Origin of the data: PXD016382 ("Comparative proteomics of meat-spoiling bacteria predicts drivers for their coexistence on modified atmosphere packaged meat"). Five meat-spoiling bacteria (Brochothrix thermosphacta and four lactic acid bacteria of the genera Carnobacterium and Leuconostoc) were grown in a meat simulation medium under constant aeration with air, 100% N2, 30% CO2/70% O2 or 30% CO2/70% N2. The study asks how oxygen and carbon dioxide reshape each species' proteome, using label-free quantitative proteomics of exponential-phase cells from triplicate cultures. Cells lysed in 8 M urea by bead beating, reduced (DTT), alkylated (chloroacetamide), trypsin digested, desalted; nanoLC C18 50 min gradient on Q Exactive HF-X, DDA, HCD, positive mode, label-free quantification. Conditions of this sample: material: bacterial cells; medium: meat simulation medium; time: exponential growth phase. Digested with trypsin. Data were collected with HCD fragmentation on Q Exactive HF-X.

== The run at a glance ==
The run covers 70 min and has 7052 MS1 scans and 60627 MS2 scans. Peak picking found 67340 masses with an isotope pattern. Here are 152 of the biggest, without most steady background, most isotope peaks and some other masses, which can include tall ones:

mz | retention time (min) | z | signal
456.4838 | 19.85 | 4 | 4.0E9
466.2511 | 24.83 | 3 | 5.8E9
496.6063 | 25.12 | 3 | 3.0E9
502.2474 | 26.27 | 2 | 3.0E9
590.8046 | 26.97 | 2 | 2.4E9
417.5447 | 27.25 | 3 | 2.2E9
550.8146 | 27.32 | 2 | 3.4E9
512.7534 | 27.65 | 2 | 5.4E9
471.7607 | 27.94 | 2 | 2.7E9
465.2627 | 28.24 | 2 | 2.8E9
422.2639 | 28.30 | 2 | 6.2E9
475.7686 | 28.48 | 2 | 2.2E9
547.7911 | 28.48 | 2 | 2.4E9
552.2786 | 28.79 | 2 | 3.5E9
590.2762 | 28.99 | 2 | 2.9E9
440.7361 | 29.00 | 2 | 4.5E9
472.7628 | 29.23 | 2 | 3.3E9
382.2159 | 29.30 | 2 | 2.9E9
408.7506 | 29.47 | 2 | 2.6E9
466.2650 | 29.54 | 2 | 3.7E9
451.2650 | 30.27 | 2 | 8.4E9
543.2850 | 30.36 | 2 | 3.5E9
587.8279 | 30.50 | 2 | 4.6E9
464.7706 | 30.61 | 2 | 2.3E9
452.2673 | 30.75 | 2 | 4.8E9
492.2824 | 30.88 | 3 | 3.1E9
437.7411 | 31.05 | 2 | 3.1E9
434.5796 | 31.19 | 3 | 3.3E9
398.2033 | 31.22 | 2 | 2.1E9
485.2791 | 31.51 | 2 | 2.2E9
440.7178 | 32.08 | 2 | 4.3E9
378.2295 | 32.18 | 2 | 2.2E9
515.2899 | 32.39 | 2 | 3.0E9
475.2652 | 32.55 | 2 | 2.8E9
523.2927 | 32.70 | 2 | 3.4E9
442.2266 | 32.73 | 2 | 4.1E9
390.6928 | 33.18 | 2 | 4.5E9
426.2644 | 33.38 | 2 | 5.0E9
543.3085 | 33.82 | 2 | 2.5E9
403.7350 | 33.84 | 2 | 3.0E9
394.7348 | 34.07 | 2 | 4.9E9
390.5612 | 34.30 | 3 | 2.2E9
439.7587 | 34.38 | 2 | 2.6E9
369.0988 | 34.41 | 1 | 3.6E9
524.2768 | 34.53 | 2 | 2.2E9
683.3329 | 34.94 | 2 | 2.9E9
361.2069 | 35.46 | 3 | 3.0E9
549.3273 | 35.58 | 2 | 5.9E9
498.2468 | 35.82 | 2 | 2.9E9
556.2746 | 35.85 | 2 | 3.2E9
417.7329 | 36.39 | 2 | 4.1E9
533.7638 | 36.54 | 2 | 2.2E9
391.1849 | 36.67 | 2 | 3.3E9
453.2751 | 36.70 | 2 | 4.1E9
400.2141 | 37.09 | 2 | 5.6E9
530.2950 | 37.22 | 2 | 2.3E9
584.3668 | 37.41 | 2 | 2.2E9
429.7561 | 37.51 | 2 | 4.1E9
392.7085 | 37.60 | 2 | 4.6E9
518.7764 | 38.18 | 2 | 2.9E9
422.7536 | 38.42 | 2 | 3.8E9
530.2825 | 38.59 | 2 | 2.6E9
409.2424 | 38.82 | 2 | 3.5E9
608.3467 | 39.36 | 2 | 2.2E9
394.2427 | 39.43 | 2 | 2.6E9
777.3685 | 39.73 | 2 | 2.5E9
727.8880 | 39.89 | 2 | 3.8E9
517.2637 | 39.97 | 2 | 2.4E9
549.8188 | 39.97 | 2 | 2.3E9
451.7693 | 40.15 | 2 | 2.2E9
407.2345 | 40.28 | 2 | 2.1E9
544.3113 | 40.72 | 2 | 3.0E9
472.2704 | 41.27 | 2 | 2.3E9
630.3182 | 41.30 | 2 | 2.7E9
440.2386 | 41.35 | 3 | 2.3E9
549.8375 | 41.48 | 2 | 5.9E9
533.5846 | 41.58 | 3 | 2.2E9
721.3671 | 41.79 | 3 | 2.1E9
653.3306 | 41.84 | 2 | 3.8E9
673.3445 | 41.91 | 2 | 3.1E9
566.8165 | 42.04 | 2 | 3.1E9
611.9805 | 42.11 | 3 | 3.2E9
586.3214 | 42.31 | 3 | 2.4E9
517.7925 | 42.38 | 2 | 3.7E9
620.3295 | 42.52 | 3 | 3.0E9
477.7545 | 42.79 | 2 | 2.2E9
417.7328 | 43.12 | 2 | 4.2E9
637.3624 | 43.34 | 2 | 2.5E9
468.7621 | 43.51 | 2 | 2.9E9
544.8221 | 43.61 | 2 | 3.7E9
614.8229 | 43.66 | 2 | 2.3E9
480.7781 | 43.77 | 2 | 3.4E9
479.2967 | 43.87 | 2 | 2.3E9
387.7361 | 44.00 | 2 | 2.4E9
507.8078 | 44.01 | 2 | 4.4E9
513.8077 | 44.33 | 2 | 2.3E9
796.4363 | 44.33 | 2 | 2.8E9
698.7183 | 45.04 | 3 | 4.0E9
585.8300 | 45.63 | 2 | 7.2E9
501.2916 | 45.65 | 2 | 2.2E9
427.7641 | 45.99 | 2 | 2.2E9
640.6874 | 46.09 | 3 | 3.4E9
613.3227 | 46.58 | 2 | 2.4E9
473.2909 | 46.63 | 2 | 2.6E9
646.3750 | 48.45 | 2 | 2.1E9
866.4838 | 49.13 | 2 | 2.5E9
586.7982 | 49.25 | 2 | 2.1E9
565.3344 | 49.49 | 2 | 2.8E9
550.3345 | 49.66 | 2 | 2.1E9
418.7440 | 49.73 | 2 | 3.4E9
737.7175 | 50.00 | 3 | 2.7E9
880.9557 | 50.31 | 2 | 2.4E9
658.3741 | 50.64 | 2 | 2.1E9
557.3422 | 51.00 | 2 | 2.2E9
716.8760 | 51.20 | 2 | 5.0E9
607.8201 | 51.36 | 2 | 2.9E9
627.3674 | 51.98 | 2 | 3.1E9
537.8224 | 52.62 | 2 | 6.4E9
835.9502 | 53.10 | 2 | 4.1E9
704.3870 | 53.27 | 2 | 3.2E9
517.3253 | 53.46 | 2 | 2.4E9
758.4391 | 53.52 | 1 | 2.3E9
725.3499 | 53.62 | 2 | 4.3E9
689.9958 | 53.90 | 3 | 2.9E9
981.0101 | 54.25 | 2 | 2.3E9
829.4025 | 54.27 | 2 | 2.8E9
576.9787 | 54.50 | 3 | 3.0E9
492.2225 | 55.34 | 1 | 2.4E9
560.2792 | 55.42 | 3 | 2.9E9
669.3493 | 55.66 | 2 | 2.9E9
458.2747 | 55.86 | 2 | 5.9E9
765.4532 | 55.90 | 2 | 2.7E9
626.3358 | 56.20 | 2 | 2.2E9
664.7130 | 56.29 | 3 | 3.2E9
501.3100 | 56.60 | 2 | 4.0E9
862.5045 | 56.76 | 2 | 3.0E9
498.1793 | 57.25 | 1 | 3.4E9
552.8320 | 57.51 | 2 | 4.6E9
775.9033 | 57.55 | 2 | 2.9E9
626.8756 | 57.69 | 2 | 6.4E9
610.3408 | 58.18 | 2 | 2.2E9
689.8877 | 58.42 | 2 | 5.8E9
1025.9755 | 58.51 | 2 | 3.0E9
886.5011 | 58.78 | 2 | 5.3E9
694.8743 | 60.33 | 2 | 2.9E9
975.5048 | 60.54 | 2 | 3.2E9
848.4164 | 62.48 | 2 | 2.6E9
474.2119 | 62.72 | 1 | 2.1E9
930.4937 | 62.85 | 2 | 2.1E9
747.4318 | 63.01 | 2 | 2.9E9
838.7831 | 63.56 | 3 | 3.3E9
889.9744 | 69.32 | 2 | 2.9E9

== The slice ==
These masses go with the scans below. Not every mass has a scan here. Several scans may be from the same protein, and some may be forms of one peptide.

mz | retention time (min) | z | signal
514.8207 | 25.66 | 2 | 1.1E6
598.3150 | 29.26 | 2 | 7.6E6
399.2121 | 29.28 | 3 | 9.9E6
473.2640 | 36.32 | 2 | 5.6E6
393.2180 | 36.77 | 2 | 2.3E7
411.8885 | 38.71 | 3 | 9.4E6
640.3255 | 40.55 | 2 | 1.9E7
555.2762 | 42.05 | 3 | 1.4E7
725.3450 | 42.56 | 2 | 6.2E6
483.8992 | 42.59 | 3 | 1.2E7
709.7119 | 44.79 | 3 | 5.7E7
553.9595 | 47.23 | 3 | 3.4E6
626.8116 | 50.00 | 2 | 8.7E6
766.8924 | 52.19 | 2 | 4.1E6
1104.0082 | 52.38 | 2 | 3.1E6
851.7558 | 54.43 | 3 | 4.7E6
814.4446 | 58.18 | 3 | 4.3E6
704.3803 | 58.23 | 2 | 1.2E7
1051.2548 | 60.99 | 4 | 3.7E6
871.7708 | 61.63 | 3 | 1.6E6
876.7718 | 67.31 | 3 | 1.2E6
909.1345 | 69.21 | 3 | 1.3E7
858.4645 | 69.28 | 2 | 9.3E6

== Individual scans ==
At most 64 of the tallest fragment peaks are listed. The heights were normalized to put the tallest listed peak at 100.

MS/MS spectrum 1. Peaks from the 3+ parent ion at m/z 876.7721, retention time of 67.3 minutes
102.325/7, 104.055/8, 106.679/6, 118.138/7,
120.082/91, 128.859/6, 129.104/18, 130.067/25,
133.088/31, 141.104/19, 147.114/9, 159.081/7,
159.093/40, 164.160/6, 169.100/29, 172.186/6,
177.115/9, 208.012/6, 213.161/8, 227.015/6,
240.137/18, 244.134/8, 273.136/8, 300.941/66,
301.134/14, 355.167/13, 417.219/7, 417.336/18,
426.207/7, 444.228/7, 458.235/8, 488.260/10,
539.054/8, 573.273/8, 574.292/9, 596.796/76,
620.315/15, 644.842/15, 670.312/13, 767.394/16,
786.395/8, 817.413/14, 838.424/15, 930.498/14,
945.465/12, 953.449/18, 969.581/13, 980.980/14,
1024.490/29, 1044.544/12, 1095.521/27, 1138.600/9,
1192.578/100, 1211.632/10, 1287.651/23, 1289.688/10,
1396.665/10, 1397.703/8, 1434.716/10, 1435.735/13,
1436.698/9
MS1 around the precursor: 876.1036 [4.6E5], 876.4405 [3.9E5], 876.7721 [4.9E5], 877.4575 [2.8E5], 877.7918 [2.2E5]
ID: DKIMTDLINWGFPAADAFNVMEK selected as M+2 (99%)
From: DNA polymerase III PolC-type (polC, A0AB35G065)
Labelled peaks: 1192.578 -> y11; 120.082 -> Imm-F; 596.796 -> y11++; 159.093 -> Imm-W; 169.100 -> internal-PA; 1024.490 -> y9; 1095.521 -> y10; 130.067 -> y2-NH3++; 1287.651 -> b11; 141.104 -> internal-PA-CO; 129.104 -> y1-H2O; 240.137 -> internal-PAA; 953.449 -> y8; 767.394 -> y6; 620.315 -> y5; 838.424 -> y7; 817.413 -> b7; 301.134 -> internal-NW; 930.498 -> b8; 355.167 -> internal-PAAD; 670.312 -> y12++; 1044.544 -> b9; 488.260 -> b4; 1396.665 -> y13; 1434.716 -> b12; 147.114 -> y1; 273.136 -> internal-NW-CO; 244.134 -> b2; 104.055 -> Imm-M; 573.273 -> internal-PAADAF

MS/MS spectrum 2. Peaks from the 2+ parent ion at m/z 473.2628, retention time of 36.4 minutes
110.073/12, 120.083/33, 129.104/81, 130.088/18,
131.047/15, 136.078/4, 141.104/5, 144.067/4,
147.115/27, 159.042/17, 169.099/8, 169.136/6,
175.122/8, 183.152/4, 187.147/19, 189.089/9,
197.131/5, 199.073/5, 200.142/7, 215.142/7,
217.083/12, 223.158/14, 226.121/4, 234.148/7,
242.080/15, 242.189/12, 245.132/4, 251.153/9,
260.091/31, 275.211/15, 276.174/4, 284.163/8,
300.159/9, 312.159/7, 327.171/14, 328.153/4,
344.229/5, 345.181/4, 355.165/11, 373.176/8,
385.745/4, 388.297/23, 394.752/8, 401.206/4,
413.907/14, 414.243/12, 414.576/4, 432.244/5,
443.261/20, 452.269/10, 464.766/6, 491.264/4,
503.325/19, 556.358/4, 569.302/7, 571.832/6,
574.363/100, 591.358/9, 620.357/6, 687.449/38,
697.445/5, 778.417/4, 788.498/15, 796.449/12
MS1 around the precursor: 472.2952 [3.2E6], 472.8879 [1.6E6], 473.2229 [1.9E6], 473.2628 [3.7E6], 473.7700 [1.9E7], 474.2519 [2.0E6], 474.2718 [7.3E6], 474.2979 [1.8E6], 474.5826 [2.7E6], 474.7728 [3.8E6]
ID: (-17.03)-QDKPFLSK (90%)
From: DNA polymerase III PolC-type (polC, A0AB35G065)
Labelled peaks: 120.083 -> Imm-F; 147.115 -> y1; 130.088 -> y1-NH3; 327.171 -> a3; 355.165 -> b3; 591.358 -> y5; 234.148 -> y2; 199.073 -> a2

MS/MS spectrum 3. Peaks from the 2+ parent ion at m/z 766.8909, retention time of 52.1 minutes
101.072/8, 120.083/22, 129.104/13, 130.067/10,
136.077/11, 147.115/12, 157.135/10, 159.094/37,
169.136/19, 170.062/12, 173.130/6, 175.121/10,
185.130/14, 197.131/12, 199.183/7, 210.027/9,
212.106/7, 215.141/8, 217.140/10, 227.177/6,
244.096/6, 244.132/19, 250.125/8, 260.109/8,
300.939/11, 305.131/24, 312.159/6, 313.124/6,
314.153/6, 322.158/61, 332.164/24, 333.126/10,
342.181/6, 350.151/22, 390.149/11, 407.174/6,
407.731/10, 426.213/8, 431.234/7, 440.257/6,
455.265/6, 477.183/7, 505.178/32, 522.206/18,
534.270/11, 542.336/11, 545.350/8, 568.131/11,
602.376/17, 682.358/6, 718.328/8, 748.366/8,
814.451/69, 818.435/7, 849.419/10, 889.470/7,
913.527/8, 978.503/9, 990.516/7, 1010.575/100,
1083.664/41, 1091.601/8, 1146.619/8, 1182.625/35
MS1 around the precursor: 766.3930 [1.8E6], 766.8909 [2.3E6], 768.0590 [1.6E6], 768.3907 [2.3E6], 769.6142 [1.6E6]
ID: WYGDPVPDVIQSR selected as M+1 (99%)
From: DNA polymerase III PolC-type (polC, A0AB35G065)
Labelled peaks: 1010.575 -> y9; 814.451 -> y7; 322.158 -> a2; 159.094 -> Imm-W; 1182.625 -> y11; 350.151 -> b2; 169.136 -> internal-PV-CO; 522.206 -> b4; 602.376 -> y5; 197.131 -> internal-PV; 136.077 -> Imm-Y; 175.121 -> y1; 407.731 -> y7++; 913.527 -> y8; 101.072 -> Imm-Q; 718.328 -> b6; 407.174 -> b3; 312.159 -> internal-DPV

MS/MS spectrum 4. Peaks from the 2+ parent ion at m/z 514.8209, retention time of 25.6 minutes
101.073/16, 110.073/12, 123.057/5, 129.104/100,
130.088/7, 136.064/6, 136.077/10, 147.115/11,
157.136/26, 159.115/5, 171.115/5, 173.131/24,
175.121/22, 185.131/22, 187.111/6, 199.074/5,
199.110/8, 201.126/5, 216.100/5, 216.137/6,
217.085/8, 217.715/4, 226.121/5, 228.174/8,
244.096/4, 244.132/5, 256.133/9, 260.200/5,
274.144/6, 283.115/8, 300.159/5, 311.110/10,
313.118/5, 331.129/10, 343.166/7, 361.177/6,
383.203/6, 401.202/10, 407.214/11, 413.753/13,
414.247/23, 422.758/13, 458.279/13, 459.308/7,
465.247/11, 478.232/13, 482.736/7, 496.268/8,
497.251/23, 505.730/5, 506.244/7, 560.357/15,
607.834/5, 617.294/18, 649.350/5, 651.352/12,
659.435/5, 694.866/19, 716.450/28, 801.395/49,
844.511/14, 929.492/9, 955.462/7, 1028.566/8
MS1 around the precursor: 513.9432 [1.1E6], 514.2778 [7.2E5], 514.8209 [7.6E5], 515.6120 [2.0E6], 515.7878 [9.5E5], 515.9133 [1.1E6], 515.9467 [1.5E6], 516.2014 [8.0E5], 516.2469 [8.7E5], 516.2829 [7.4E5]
ID: LAQGVTGVKR (99%)
From: DNA polymerase III PolC-type (polC, A0AB35G065)
Labelled peaks: 716.450 -> y7; 157.136 -> a2; 414.247 -> y8-NH3++; 175.121 -> y1; 185.131 -> b2; 101.073 -> Imm-Q; 560.357 -> y5; 844.511 -> y8; 458.279 -> y9++; 413.753 -> y8-H2O++; 422.758 -> y8++; 459.308 -> y4; 659.435 -> y6

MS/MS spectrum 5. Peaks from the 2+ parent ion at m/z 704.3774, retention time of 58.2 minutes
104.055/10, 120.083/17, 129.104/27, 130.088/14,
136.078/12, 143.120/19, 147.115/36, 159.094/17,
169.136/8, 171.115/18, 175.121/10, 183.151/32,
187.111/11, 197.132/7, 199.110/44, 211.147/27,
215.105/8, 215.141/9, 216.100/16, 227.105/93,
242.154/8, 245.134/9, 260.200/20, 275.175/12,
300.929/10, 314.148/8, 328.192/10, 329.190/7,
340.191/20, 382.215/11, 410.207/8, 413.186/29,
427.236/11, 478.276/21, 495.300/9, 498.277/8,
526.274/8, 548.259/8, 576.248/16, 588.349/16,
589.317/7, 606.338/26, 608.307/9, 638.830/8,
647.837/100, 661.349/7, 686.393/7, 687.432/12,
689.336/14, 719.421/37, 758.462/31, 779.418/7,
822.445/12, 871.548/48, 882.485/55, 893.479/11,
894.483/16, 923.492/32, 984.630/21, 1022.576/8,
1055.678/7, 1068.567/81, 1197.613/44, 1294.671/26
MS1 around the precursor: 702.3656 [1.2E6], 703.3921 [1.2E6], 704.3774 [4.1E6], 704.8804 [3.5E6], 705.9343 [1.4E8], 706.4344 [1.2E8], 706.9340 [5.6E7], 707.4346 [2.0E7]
ID: IPEWYIQSMLK (99%)
From: DNA polymerase III PolC-type (polC, A0AB35G065)
Labelled peaks: 647.837 -> y10++; 227.105 -> internal-PE; 1068.567 -> y8; 882.485 -> y7; 199.110 -> internal-PE-CO; 1197.613 -> y9; 719.421 -> y6; 147.115 -> y1; 183.151 -> a2; 413.186 -> internal-PEW; 211.147 -> b2; 129.104 -> y1-H2O; 606.338 -> y5; 1294.671 -> y10; 478.276 -> y4; 340.191 -> b3; 260.200 -> y2; 159.094 -> Imm-W; 576.248 -> internal-PEWY; 216.100 -> internal-QS; 130.088 -> y1-NH3; 689.336 -> b5; 136.078 -> Imm-Y; 104.055 -> Imm-M; 245.134 -> internal-ML; 638.830 -> y10-H2O++; 498.277 -> a4; 526.274 -> b4; 242.154 -> internal-IQ
Looks chimeric with: GITNVTTIFADGAK (2+), giving 171.115 -> b2; 275.175 -> y3; 608.307 -> y6; 822.445 -> y8; 923.492 -> y9

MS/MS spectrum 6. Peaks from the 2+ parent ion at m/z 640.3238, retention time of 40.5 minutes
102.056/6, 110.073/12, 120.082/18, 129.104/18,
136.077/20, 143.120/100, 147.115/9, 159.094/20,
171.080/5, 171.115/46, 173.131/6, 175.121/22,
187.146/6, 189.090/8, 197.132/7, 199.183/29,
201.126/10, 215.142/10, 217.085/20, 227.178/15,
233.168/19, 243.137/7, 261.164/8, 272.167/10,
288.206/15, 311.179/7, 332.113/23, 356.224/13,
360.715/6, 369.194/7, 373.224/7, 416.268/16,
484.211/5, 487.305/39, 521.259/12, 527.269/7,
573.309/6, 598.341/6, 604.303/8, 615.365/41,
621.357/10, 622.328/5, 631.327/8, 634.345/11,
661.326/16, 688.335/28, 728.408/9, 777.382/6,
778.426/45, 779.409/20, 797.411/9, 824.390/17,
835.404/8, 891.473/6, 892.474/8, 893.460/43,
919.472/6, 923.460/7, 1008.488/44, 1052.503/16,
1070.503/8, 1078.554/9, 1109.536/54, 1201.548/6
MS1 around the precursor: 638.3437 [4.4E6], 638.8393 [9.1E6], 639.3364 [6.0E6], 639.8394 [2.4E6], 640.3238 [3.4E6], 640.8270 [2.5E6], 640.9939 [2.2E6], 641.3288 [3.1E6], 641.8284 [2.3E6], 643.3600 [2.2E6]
ID: GITDDYQAQLR (99%)
From: DNA polymerase III PolC-type (polC, A0AB35G065)
Labelled peaks: 143.120 -> a2; 1109.536 -> y9; 171.115 -> b2; 778.426 -> y6; 1008.488 -> y8; 893.460 -> y7; 615.365 -> y5; 487.305 -> y4; 332.113 -> internal-TDD; 175.121 -> y1; 217.085 -> internal-TD; 136.077 -> Imm-Y; 416.268 -> y3; 288.206 -> y2; 215.142 -> internal-IT; 272.167 -> b3; 189.090 -> internal-TD-CO; 197.132 -> internal-IT-H2O; 598.341 -> y5-NH3; 187.146 -> internal-IT-CO; 484.211 -> b5-H2O
Looks chimeric with: IIEVYGPESSGK (2+), giving 147.115 -> y1; 227.178 -> b2; 356.224 -> b3; 604.303 -> y6; 661.326 -> y7; 824.390 -> y8; 923.460 -> y9; 1052.503 -> y10

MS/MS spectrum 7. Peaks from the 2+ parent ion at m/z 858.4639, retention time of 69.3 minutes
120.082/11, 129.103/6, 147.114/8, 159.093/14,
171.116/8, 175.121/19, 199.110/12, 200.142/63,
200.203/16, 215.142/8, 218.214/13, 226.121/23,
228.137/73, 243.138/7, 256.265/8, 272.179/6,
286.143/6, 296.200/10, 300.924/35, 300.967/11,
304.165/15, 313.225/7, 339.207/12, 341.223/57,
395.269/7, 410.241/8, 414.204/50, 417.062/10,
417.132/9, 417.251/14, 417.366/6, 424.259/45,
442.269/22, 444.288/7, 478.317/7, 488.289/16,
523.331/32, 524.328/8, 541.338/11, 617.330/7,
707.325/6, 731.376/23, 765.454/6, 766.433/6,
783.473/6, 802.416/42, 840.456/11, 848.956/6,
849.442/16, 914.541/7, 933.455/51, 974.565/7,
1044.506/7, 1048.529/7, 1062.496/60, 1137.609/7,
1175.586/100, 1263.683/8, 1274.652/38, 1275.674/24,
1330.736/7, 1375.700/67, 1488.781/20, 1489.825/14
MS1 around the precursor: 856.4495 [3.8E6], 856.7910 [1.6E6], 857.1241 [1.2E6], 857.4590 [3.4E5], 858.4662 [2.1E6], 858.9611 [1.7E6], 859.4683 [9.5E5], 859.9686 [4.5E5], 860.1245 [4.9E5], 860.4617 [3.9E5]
ID: NLLTVLEMANEALER (99%)
From: DNA polymerase III PolC-type (polC, A0AB35G065)
Labelled peaks: 1175.586 -> y10; 228.137 -> b2; 1375.700 -> y12; 200.142 -> a2; 1062.496 -> y9; 341.223 -> b3; 933.455 -> y8; 424.259 -> b4-H2O; 802.416 -> y7; 1274.652 -> y11; 523.331 -> b5-H2O; 731.376 -> y6; 442.269 -> b4; 1488.781 -> y13; 175.121 -> y1; 488.289 -> y4; 304.165 -> y2; 417.251 -> y3; 541.338 -> b5; 215.142 -> internal-LT; 313.225 -> a3; 1044.506 -> y9-H2O; 617.330 -> y5; 243.138 -> internal-LE; 766.433 -> b7-NH3; 783.473 -> b7; 765.454 -> b7-H2O

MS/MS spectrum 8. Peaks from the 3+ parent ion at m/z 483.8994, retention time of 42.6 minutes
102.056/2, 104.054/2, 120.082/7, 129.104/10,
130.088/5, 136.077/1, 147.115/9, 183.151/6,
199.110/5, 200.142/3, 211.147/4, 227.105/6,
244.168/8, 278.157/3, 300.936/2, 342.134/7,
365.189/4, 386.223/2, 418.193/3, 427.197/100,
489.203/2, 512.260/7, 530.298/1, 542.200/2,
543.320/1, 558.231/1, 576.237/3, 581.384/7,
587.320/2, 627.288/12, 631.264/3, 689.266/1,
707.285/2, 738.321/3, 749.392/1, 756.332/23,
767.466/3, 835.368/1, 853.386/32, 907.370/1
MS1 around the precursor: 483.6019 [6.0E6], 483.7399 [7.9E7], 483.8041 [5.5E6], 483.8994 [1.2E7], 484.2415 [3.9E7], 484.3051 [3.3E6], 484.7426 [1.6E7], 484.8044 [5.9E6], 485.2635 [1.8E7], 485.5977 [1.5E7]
ID: SAHGDYFELADPK (90%)
From: DNA polymerase III PolC-type (polC, A0AB35G065)
Labelled peaks: 129.104 -> y1-H2O; 147.115 -> y1; 244.168 -> y2; 120.082 -> Imm-F; 130.088 -> y1-NH3; 102.056 -> Imm-E; 543.320 -> y5; 136.077 -> Imm-Y; 907.370 -> b8

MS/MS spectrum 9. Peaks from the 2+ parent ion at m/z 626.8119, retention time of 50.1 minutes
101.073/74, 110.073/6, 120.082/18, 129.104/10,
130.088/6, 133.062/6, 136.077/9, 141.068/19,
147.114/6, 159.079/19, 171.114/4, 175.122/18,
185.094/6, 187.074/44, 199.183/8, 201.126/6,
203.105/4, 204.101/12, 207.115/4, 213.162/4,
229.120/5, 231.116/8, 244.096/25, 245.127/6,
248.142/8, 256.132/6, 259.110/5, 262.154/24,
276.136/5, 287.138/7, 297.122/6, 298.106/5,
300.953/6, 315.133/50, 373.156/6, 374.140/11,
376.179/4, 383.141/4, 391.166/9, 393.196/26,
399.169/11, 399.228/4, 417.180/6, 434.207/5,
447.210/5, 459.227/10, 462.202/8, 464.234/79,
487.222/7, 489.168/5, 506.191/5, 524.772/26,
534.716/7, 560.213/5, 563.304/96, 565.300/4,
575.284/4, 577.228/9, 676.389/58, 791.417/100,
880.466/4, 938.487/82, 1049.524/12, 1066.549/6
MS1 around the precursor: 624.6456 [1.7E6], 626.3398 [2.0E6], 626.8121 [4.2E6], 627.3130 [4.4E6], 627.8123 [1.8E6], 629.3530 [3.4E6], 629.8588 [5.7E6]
ID: ADQFDIVAMSR (99%)
From: DNA polymerase III PolC-type (polC, A0AB35G065)
Labelled peaks: 791.417 -> y7; 563.304 -> y5; 938.487 -> y8; 464.234 -> y4; 101.073 -> Imm-Q; 676.389 -> y6; 315.133 -> b3; 187.074 -> b2; 393.196 -> y3; 524.772 -> y9-H2O++; 244.096 -> internal-DQ; 262.154 -> y2; 159.079 -> a2; 120.082 -> Imm-F; 175.122 -> y1; 1049.524 -> y9-NH3; 391.166 -> internal-DQF; 577.228 -> b5; 462.202 -> b4; 248.142 -> internal-QF-CO; 287.138 -> a3; 201.126 -> internal-DI-CO; 1066.549 -> y9; 245.127 -> y2-NH3; 297.122 -> b3-H2O; 276.136 -> internal-QF; 447.210 -> y4-NH3; 506.191 -> internal-DQFD; 229.120 -> internal-DI; 434.207 -> a4; 298.106 -> b3-NH3; 399.228 -> internal-DIVA; 213.162 -> internal-IV; 171.114 -> internal-VA

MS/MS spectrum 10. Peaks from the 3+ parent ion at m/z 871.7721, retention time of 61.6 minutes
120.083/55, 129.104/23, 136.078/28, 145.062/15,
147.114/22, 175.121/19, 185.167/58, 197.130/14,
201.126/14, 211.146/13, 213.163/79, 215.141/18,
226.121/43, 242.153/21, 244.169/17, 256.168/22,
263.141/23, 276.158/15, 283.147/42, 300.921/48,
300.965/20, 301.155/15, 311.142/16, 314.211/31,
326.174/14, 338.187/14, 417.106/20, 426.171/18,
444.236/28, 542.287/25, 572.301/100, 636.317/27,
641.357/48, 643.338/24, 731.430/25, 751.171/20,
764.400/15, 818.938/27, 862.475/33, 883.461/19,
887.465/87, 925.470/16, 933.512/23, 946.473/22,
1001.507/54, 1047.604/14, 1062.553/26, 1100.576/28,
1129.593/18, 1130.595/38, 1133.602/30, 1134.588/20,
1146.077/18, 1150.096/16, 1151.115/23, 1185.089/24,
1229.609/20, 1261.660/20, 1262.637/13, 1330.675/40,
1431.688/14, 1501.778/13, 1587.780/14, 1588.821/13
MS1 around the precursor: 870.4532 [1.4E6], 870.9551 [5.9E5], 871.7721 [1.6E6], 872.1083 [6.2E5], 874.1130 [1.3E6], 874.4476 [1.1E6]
ID: GSVGSSFVATMSGITEVNPFAPHYR selected as M+2 (99%)
From: DNA polymerase III PolC-type (polC, A0AB35G065)
Labelled peaks: 572.301 -> y4; 887.465 -> y7; 120.083 -> Imm-F; 1001.507 -> y8; 226.121 -> b3-H2O; 283.147 -> b4-H2O; 1330.675 -> y11; 444.236 -> y7++; 1100.576 -> y9; 136.078 -> Imm-Y; 542.287 -> y9-NH3++; 643.338 -> y5; 1229.609 -> y10; 175.121 -> y1; 301.155 -> b4; 145.062 -> b2; 338.187 -> y2

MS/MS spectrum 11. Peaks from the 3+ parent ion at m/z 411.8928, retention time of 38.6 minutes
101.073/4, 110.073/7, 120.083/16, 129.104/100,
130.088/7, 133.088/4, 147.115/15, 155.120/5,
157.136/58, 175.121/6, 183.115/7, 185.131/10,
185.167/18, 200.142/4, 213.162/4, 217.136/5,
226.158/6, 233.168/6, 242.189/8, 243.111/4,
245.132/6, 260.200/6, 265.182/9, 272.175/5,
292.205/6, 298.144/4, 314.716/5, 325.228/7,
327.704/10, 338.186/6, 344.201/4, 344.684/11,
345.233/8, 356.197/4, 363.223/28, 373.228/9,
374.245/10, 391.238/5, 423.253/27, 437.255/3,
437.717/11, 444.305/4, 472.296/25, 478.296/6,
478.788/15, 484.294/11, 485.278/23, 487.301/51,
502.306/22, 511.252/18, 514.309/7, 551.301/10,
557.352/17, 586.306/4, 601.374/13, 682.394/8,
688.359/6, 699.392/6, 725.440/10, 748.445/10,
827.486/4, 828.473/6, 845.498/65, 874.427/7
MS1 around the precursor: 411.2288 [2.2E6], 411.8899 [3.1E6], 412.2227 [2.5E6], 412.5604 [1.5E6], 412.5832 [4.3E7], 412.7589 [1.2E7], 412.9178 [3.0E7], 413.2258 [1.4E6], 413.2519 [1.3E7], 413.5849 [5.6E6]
ID: VLFGEHNVYR (90%)
From: DNA polymerase III PolC-type (polC, A0AB35G065)
Labelled peaks: 185.167 -> a2; 511.252 -> y8++; 120.083 -> Imm-F; 437.717 -> y7++; 344.684 -> y5++; 551.301 -> y4; 110.073 -> Imm-H; 874.427 -> y7; 175.121 -> y1; 688.359 -> y5; 338.186 -> y2; 213.162 -> b2; 437.255 -> y3

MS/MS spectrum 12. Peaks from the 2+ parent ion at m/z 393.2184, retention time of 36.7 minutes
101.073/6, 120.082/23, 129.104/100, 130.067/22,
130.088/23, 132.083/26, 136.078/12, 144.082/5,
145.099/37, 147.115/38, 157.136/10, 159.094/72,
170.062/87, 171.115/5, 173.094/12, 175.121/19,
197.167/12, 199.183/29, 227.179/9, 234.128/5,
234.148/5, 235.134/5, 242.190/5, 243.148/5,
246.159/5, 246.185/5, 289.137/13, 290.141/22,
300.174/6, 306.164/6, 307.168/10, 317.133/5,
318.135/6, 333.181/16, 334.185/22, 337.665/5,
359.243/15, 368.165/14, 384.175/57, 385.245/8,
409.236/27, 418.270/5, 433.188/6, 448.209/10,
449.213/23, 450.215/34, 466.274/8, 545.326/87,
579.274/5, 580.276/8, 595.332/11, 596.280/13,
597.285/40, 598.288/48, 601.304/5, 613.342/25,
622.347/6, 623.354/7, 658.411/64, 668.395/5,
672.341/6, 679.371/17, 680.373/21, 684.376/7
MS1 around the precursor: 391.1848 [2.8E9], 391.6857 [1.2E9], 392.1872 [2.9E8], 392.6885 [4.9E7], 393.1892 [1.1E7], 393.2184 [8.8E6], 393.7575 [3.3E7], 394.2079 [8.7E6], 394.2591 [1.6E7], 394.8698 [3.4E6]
ID: TAFGYVK (80%); something else (20%)
From: DNA polymerase III PolC-type (polC, A0AB35G065), if the peptide is right
Labelled peaks: 129.104 -> y1-H2O; 147.115 -> y1; 145.099 -> a2; 613.342 -> y5; 130.088 -> y1-NH3; 120.082 -> Imm-F; 334.185 -> y6-NH3++; 173.094 -> b2; 136.078 -> Imm-Y; 466.274 -> y4; 684.376 -> y6; 246.185 -> y2

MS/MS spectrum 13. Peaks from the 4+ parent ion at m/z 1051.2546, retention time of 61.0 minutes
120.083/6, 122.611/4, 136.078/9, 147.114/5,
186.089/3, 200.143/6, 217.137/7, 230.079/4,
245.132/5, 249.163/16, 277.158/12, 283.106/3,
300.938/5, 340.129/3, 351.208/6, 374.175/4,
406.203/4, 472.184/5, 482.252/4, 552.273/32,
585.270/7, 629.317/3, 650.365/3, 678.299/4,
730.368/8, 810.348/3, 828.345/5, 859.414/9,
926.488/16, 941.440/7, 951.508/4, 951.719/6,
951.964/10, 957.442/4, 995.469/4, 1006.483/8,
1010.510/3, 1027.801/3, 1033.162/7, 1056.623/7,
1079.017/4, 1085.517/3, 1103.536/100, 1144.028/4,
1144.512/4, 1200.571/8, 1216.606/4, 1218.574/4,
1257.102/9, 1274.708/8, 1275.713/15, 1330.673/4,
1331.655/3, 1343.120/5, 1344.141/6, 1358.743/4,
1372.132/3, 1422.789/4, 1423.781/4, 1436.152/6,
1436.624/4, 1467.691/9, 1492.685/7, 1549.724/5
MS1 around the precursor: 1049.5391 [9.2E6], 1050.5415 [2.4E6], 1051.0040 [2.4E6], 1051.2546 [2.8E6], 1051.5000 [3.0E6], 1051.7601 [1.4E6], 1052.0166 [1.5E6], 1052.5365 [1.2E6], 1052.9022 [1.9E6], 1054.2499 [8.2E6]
ID: IYESGYDLPDKADPNHPNEMLIGDGQNIPFETFMGFK selected as M+2 (75%); IYESGYDLPDKADPNHPNEMLIGDGQN(+0.98)IPFETFMGFK selected as M+1 (5%); something else (20%)
The extra dalton could be deamidation or an isotope peak.
From: DNA polymerase III PolC-type (polC, A0AB35G065), if the peptide is right
Labelled peaks for the first candidate: 1103.536 -> y9; 552.273 -> y9++; 249.163 -> a2; 277.158 -> b2; 1257.102 -> b22++; 136.078 -> Imm-Y; 1467.691 -> b13; 859.414 -> y7; 1006.483 -> y8; 1200.571 -> b21++; 730.368 -> y6; 1492.685 -> b27++; 1033.162 -> b28+++; 941.440 -> b8; 217.137 -> internal-PF-CO; 120.083 -> Imm-F; 351.208 -> y3; 200.143 -> internal-KA; 828.345 -> b7; 1343.120 -> b24++; 147.114 -> y1; 245.132 -> internal-PF; 406.203 -> b3; 1079.017 -> y19-NH3++; 1144.028 -> b20++; 995.469 -> b27+++; 957.442 -> b26+++; 482.252 -> y4; 1330.673 -> y11; 374.175 -> internal-PFE; 1216.606 -> y10; 230.079 -> internal-GDG; 186.089 -> internal-GQ; 1085.517 -> y9-H2O; 810.348 -> b7-H2O; 629.317 -> y5

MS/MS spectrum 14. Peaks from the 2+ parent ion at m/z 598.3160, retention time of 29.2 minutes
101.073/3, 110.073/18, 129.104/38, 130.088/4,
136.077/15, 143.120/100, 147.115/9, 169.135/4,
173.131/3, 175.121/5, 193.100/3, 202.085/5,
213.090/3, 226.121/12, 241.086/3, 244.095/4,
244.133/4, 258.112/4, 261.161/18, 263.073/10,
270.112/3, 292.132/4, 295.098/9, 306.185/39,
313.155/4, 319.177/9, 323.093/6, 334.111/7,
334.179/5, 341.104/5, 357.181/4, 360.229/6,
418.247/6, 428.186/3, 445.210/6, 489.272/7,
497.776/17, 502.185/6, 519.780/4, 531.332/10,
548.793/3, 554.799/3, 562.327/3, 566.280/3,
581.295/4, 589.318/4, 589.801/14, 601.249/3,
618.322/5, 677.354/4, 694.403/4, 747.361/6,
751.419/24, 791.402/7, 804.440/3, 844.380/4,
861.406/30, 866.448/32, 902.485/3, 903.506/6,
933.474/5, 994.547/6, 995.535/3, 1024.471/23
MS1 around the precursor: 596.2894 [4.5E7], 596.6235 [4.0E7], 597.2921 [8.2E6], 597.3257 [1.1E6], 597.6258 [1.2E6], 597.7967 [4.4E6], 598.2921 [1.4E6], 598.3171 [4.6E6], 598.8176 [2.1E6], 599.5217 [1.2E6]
ID: SNKDGYLVGSR (99%)
From: DNA polymerase III PolC-type (polC, A0AB35G065)
Labelled peaks: 866.448 -> y8; 751.419 -> y7; 497.776 -> y9++; 136.077 -> Imm-Y; 589.801 -> prec-NH3++; 226.121 -> internal-VGS-H2O; 531.332 -> y5; 319.177 -> y3; 994.547 -> y9; 445.210 -> b4; 418.247 -> y4; 202.085 -> b2; 175.121 -> y1; 334.179 -> internal-GYL; 313.155 -> b3-NH3; 694.403 -> y6; 244.133 -> internal-VGS; 554.799 -> y10++; 428.186 -> b4-NH3

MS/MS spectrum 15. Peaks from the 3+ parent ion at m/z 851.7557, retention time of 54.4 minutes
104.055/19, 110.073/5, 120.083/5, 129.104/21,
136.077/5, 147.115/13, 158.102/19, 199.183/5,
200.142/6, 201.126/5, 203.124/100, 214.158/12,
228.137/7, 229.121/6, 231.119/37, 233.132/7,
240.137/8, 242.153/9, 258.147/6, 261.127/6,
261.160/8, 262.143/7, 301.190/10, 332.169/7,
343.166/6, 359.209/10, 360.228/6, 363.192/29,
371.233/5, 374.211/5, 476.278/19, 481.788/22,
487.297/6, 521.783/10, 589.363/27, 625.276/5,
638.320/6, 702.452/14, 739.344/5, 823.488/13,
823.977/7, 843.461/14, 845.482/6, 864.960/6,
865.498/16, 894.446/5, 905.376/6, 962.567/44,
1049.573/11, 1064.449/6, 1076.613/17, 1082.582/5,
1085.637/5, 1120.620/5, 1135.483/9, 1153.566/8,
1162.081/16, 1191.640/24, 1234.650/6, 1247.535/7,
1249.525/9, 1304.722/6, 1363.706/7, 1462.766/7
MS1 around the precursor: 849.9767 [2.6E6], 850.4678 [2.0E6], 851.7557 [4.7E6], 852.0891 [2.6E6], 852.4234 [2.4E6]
ID: not identified

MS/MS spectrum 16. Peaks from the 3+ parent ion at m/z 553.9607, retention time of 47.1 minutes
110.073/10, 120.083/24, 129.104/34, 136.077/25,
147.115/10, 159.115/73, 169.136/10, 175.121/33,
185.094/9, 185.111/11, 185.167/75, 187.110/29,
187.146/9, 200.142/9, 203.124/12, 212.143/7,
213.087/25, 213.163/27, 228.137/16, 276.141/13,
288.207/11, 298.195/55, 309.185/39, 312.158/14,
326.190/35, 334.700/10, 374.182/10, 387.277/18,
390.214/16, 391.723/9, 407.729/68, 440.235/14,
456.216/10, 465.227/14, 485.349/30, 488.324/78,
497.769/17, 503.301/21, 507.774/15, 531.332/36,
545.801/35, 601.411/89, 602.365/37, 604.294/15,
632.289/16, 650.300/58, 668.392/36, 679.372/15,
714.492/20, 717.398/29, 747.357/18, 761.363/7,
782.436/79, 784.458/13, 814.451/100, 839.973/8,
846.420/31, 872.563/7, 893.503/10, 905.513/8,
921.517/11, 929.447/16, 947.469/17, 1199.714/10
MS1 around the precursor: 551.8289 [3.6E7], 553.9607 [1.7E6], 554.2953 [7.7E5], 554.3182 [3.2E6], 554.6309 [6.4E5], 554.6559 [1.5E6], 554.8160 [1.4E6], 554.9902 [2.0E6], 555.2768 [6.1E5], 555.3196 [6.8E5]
ID: KWYGDPVPDVIQSR (99%)
From: DNA polymerase III PolC-type (polC, A0AB35G065)
Labelled peaks: 814.451 -> y7; 407.729 -> y7++; 650.300 -> b5; 602.365 -> y5; 175.121 -> y1; 846.420 -> b7; 717.398 -> y6; 136.077 -> Imm-Y; 503.301 -> y4; 747.357 -> b6; 632.289 -> b5-H2O; 390.214 -> y3; 312.158 -> internal-DPV; 374.182 -> b6++
Looks chimeric with: SVM(+15.99)KPTEGTILTVIR (3+), giving 187.110 -> b2; 288.207 -> y2; 387.277 -> y3; 488.324 -> y4; 601.411 -> y5; 714.492 -> y6; 872.563 -> y8; 1199.714 -> y11

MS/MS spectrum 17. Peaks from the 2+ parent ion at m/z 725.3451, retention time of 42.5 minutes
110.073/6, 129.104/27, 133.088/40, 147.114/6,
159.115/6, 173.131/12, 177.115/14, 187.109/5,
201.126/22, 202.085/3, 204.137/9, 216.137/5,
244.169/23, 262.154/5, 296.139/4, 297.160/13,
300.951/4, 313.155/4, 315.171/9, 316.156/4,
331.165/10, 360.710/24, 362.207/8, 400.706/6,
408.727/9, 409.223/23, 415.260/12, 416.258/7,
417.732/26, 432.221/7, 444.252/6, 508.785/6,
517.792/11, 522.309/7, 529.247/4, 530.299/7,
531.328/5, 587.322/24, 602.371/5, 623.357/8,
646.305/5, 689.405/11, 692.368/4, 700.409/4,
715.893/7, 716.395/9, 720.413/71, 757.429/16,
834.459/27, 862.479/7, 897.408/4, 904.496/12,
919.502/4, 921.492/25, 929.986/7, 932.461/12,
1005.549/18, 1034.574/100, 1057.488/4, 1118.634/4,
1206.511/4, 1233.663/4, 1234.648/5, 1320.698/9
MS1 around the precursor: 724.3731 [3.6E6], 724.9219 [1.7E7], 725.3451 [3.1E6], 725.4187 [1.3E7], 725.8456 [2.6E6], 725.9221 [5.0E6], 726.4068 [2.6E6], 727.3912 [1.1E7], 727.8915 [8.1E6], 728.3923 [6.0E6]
ID: SAHGDYFELADPK (90%)
From: DNA polymerase III PolC-type (polC, A0AB35G065)
Labelled peaks: 129.104 -> y1-H2O; 244.169 -> y2; 147.114 -> y1; 110.073 -> Imm-H; 646.305 -> y11++; 296.139 -> b3; 1206.511 -> b11
Looks chimeric with: KSDITFGIGPAGTGK (2+), giving 204.137 -> y2; 216.137 -> b2; 331.165 -> b3; 362.207 -> y4; 444.252 -> b4; 530.299 -> y6; 587.322 -> y7; 692.368 -> b6; 700.409 -> y8; 757.429 -> y9; 862.479 -> b8; 904.496 -> y10; 919.502 -> b9; 1005.549 -> y11; 1118.634 -> y12; 1233.663 -> y13; 1320.698 -> y14

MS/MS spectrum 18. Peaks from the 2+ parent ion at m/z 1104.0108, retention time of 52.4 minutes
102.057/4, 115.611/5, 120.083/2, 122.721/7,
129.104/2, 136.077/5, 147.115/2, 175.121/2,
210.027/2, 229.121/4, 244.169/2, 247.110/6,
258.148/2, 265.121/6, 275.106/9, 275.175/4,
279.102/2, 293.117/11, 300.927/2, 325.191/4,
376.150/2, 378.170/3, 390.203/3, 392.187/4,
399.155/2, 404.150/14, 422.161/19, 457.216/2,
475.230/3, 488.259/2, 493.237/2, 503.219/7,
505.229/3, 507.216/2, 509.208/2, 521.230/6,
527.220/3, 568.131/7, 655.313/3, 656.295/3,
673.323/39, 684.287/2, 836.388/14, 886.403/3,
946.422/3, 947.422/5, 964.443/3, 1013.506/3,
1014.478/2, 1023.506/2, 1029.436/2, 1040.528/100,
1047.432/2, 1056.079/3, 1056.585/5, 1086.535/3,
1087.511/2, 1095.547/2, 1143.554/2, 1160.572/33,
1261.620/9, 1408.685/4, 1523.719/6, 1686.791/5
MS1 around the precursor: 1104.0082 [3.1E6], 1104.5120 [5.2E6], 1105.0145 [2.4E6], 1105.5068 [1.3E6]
ID: EYEVYDFTPVQYPADDQK (99%)
From: DNA polymerase III PolC-type (polC, A0AB35G065)
Labelled peaks: 673.323 -> y6; 1160.572 -> y10; 422.161 -> b3; 836.388 -> y7; 404.150 -> b3-H2O; 293.117 -> b2; 275.106 -> b2-H2O; 1261.620 -> y11; 503.219 -> b4-H2O; 265.121 -> a2; 521.230 -> b4; 1523.719 -> y13; 947.422 -> y8-NH3; 136.077 -> Imm-Y; 1686.791 -> y14; 1408.685 -> y12; 102.057 -> a1; 392.187 -> internal-YEV; 229.121 -> internal-EV; 275.175 -> y2; 325.191 -> internal-PVQ; 378.170 -> internal-VYD; 964.443 -> y8; 527.220 -> internal-YDFT; 505.229 -> y4; 656.295 -> y6-NH3; 655.313 -> y6-H2O; 390.203 -> y3; 488.259 -> internal-PVQY; 258.148 -> y2-NH3; 399.155 -> internal-PADD; 493.237 -> a4; 1143.554 -> y10-NH3; 1029.436 -> b8-H2O; 120.083 -> Imm-F; 507.216 -> internal-EVYD; 279.102 -> internal-YD; 147.115 -> y1; 129.104 -> y1-H2O

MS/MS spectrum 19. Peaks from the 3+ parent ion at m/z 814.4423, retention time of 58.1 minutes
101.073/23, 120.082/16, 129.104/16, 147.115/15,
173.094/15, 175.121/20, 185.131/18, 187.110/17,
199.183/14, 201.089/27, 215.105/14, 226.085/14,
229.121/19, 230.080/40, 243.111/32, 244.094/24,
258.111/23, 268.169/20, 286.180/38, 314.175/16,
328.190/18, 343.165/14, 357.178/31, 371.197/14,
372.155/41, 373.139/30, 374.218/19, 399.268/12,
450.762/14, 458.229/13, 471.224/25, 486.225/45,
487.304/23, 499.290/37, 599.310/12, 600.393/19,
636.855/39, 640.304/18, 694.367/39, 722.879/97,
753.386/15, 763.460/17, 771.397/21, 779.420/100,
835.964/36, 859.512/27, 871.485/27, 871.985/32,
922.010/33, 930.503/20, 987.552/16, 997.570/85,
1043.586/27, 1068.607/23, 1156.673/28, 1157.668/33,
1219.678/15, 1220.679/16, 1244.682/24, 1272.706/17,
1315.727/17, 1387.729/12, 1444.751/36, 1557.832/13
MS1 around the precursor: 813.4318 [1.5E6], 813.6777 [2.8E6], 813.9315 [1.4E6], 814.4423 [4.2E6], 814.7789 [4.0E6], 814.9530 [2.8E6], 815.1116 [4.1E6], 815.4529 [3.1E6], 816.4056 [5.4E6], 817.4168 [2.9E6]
ID: IDQELTAIIGN(+0.98)GFAPHYIIAQR (99%)
From: DNA polymerase III PolC-type (polC, A0AB35G065)
Labelled peaks: 779.420 -> y14++; 722.879 -> y13++; 997.570 -> b9; 486.225 -> b4; 230.080 -> internal-GN(+0.98)G; 636.855 -> y11++; 694.367 -> y12++; 286.180 -> internal-LTA; 499.290 -> y8++; 1444.751 -> b14; 835.964 -> y15++; 922.010 -> y17++; 871.985 -> y16++ isotope; 357.178 -> b3; 373.139 -> internal-DQE; 871.485 -> y16++; 244.094 -> internal-DQ; 1068.607 -> y9; 258.111 -> internal-QE; 101.073 -> Imm-Q; 487.304 -> y4; 771.397 -> b7; 268.169 -> internal-LTA-H2O; 175.121 -> y1; 229.121 -> b2; 374.218 -> y3; 600.393 -> y5; 185.131 -> internal-AI; 1272.706 -> y11; 763.460 -> y6; 120.082 -> Imm-F; 753.386 -> b7-H2O; 173.094 -> internal-TA; 371.197 -> internal-QEL; 343.165 -> internal-IGN(+0.98)G; 450.762 -> y7++; 458.229 -> a4; 1557.832 -> y14; 1387.729 -> y12; 599.310 -> b5; 399.268 -> internal-LTAI

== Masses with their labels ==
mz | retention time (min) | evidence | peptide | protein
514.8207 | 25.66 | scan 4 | LAQGVTGVKR | polC
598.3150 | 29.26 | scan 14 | SNKDGYLVGSR | polC
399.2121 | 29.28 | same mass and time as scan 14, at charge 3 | SNKDGYLVGSR | polC
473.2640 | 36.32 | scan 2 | (-17.03)-QDKPFLSK | polC
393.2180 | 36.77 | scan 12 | TAFGYVK (uncertain) | polC, if the peptide is right
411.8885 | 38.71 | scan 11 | VLFGEHNVYR | polC
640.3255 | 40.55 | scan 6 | GITDDYQAQLR | polC
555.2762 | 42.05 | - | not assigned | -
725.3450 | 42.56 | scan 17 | SAHGDYFELADPK | polC
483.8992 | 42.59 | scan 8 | SAHGDYFELADPK | polC
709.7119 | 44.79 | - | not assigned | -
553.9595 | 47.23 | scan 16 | KWYGDPVPDVIQSR | polC
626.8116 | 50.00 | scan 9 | ADQFDIVAMSR | polC
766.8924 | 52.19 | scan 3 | WYGDPVPDVIQSR selected as M+1 | polC
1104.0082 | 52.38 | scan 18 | EYEVYDFTPVQYPADDQK | polC
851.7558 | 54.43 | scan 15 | not assigned | -
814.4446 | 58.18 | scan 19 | IDQELTAIIGN(+0.98)GFAPHYIIAQR | polC
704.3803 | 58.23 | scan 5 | IPEWYIQSMLK | polC
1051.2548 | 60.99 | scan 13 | IYESGYDLPDKADPNHPNEMLIGDGQNIPFETFMGFK selected as M+2 (uncertain) | polC, if the peptide is right
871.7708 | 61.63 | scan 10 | GSVGSSFVATMSGITEVNPFAPHYR selected as M+2 | polC
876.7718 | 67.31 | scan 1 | DKIMTDLINWGFPAADAFNVMEK selected as M+2 | polC
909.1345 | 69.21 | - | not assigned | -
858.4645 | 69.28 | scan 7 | NLLTVLEMANEALER | polC

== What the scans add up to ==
- Scans 1, 2, 3, 4, 5, 6, 7, 8, 9, 10, 11, 14, 16, 17, 18 and 19: 15 peptides of DNA polymerase III PolC-type (polC, A0AB35G065). These scans cover residues 833-868, 873-921, 983-992, 1027-1036, 1051-1068, 1205-1227, 1233-1243, 1247-1257, 1297-1307, 1332-1346 and 1393-1400 of its 1437 residues. Scans 12 and 13 may belong here too.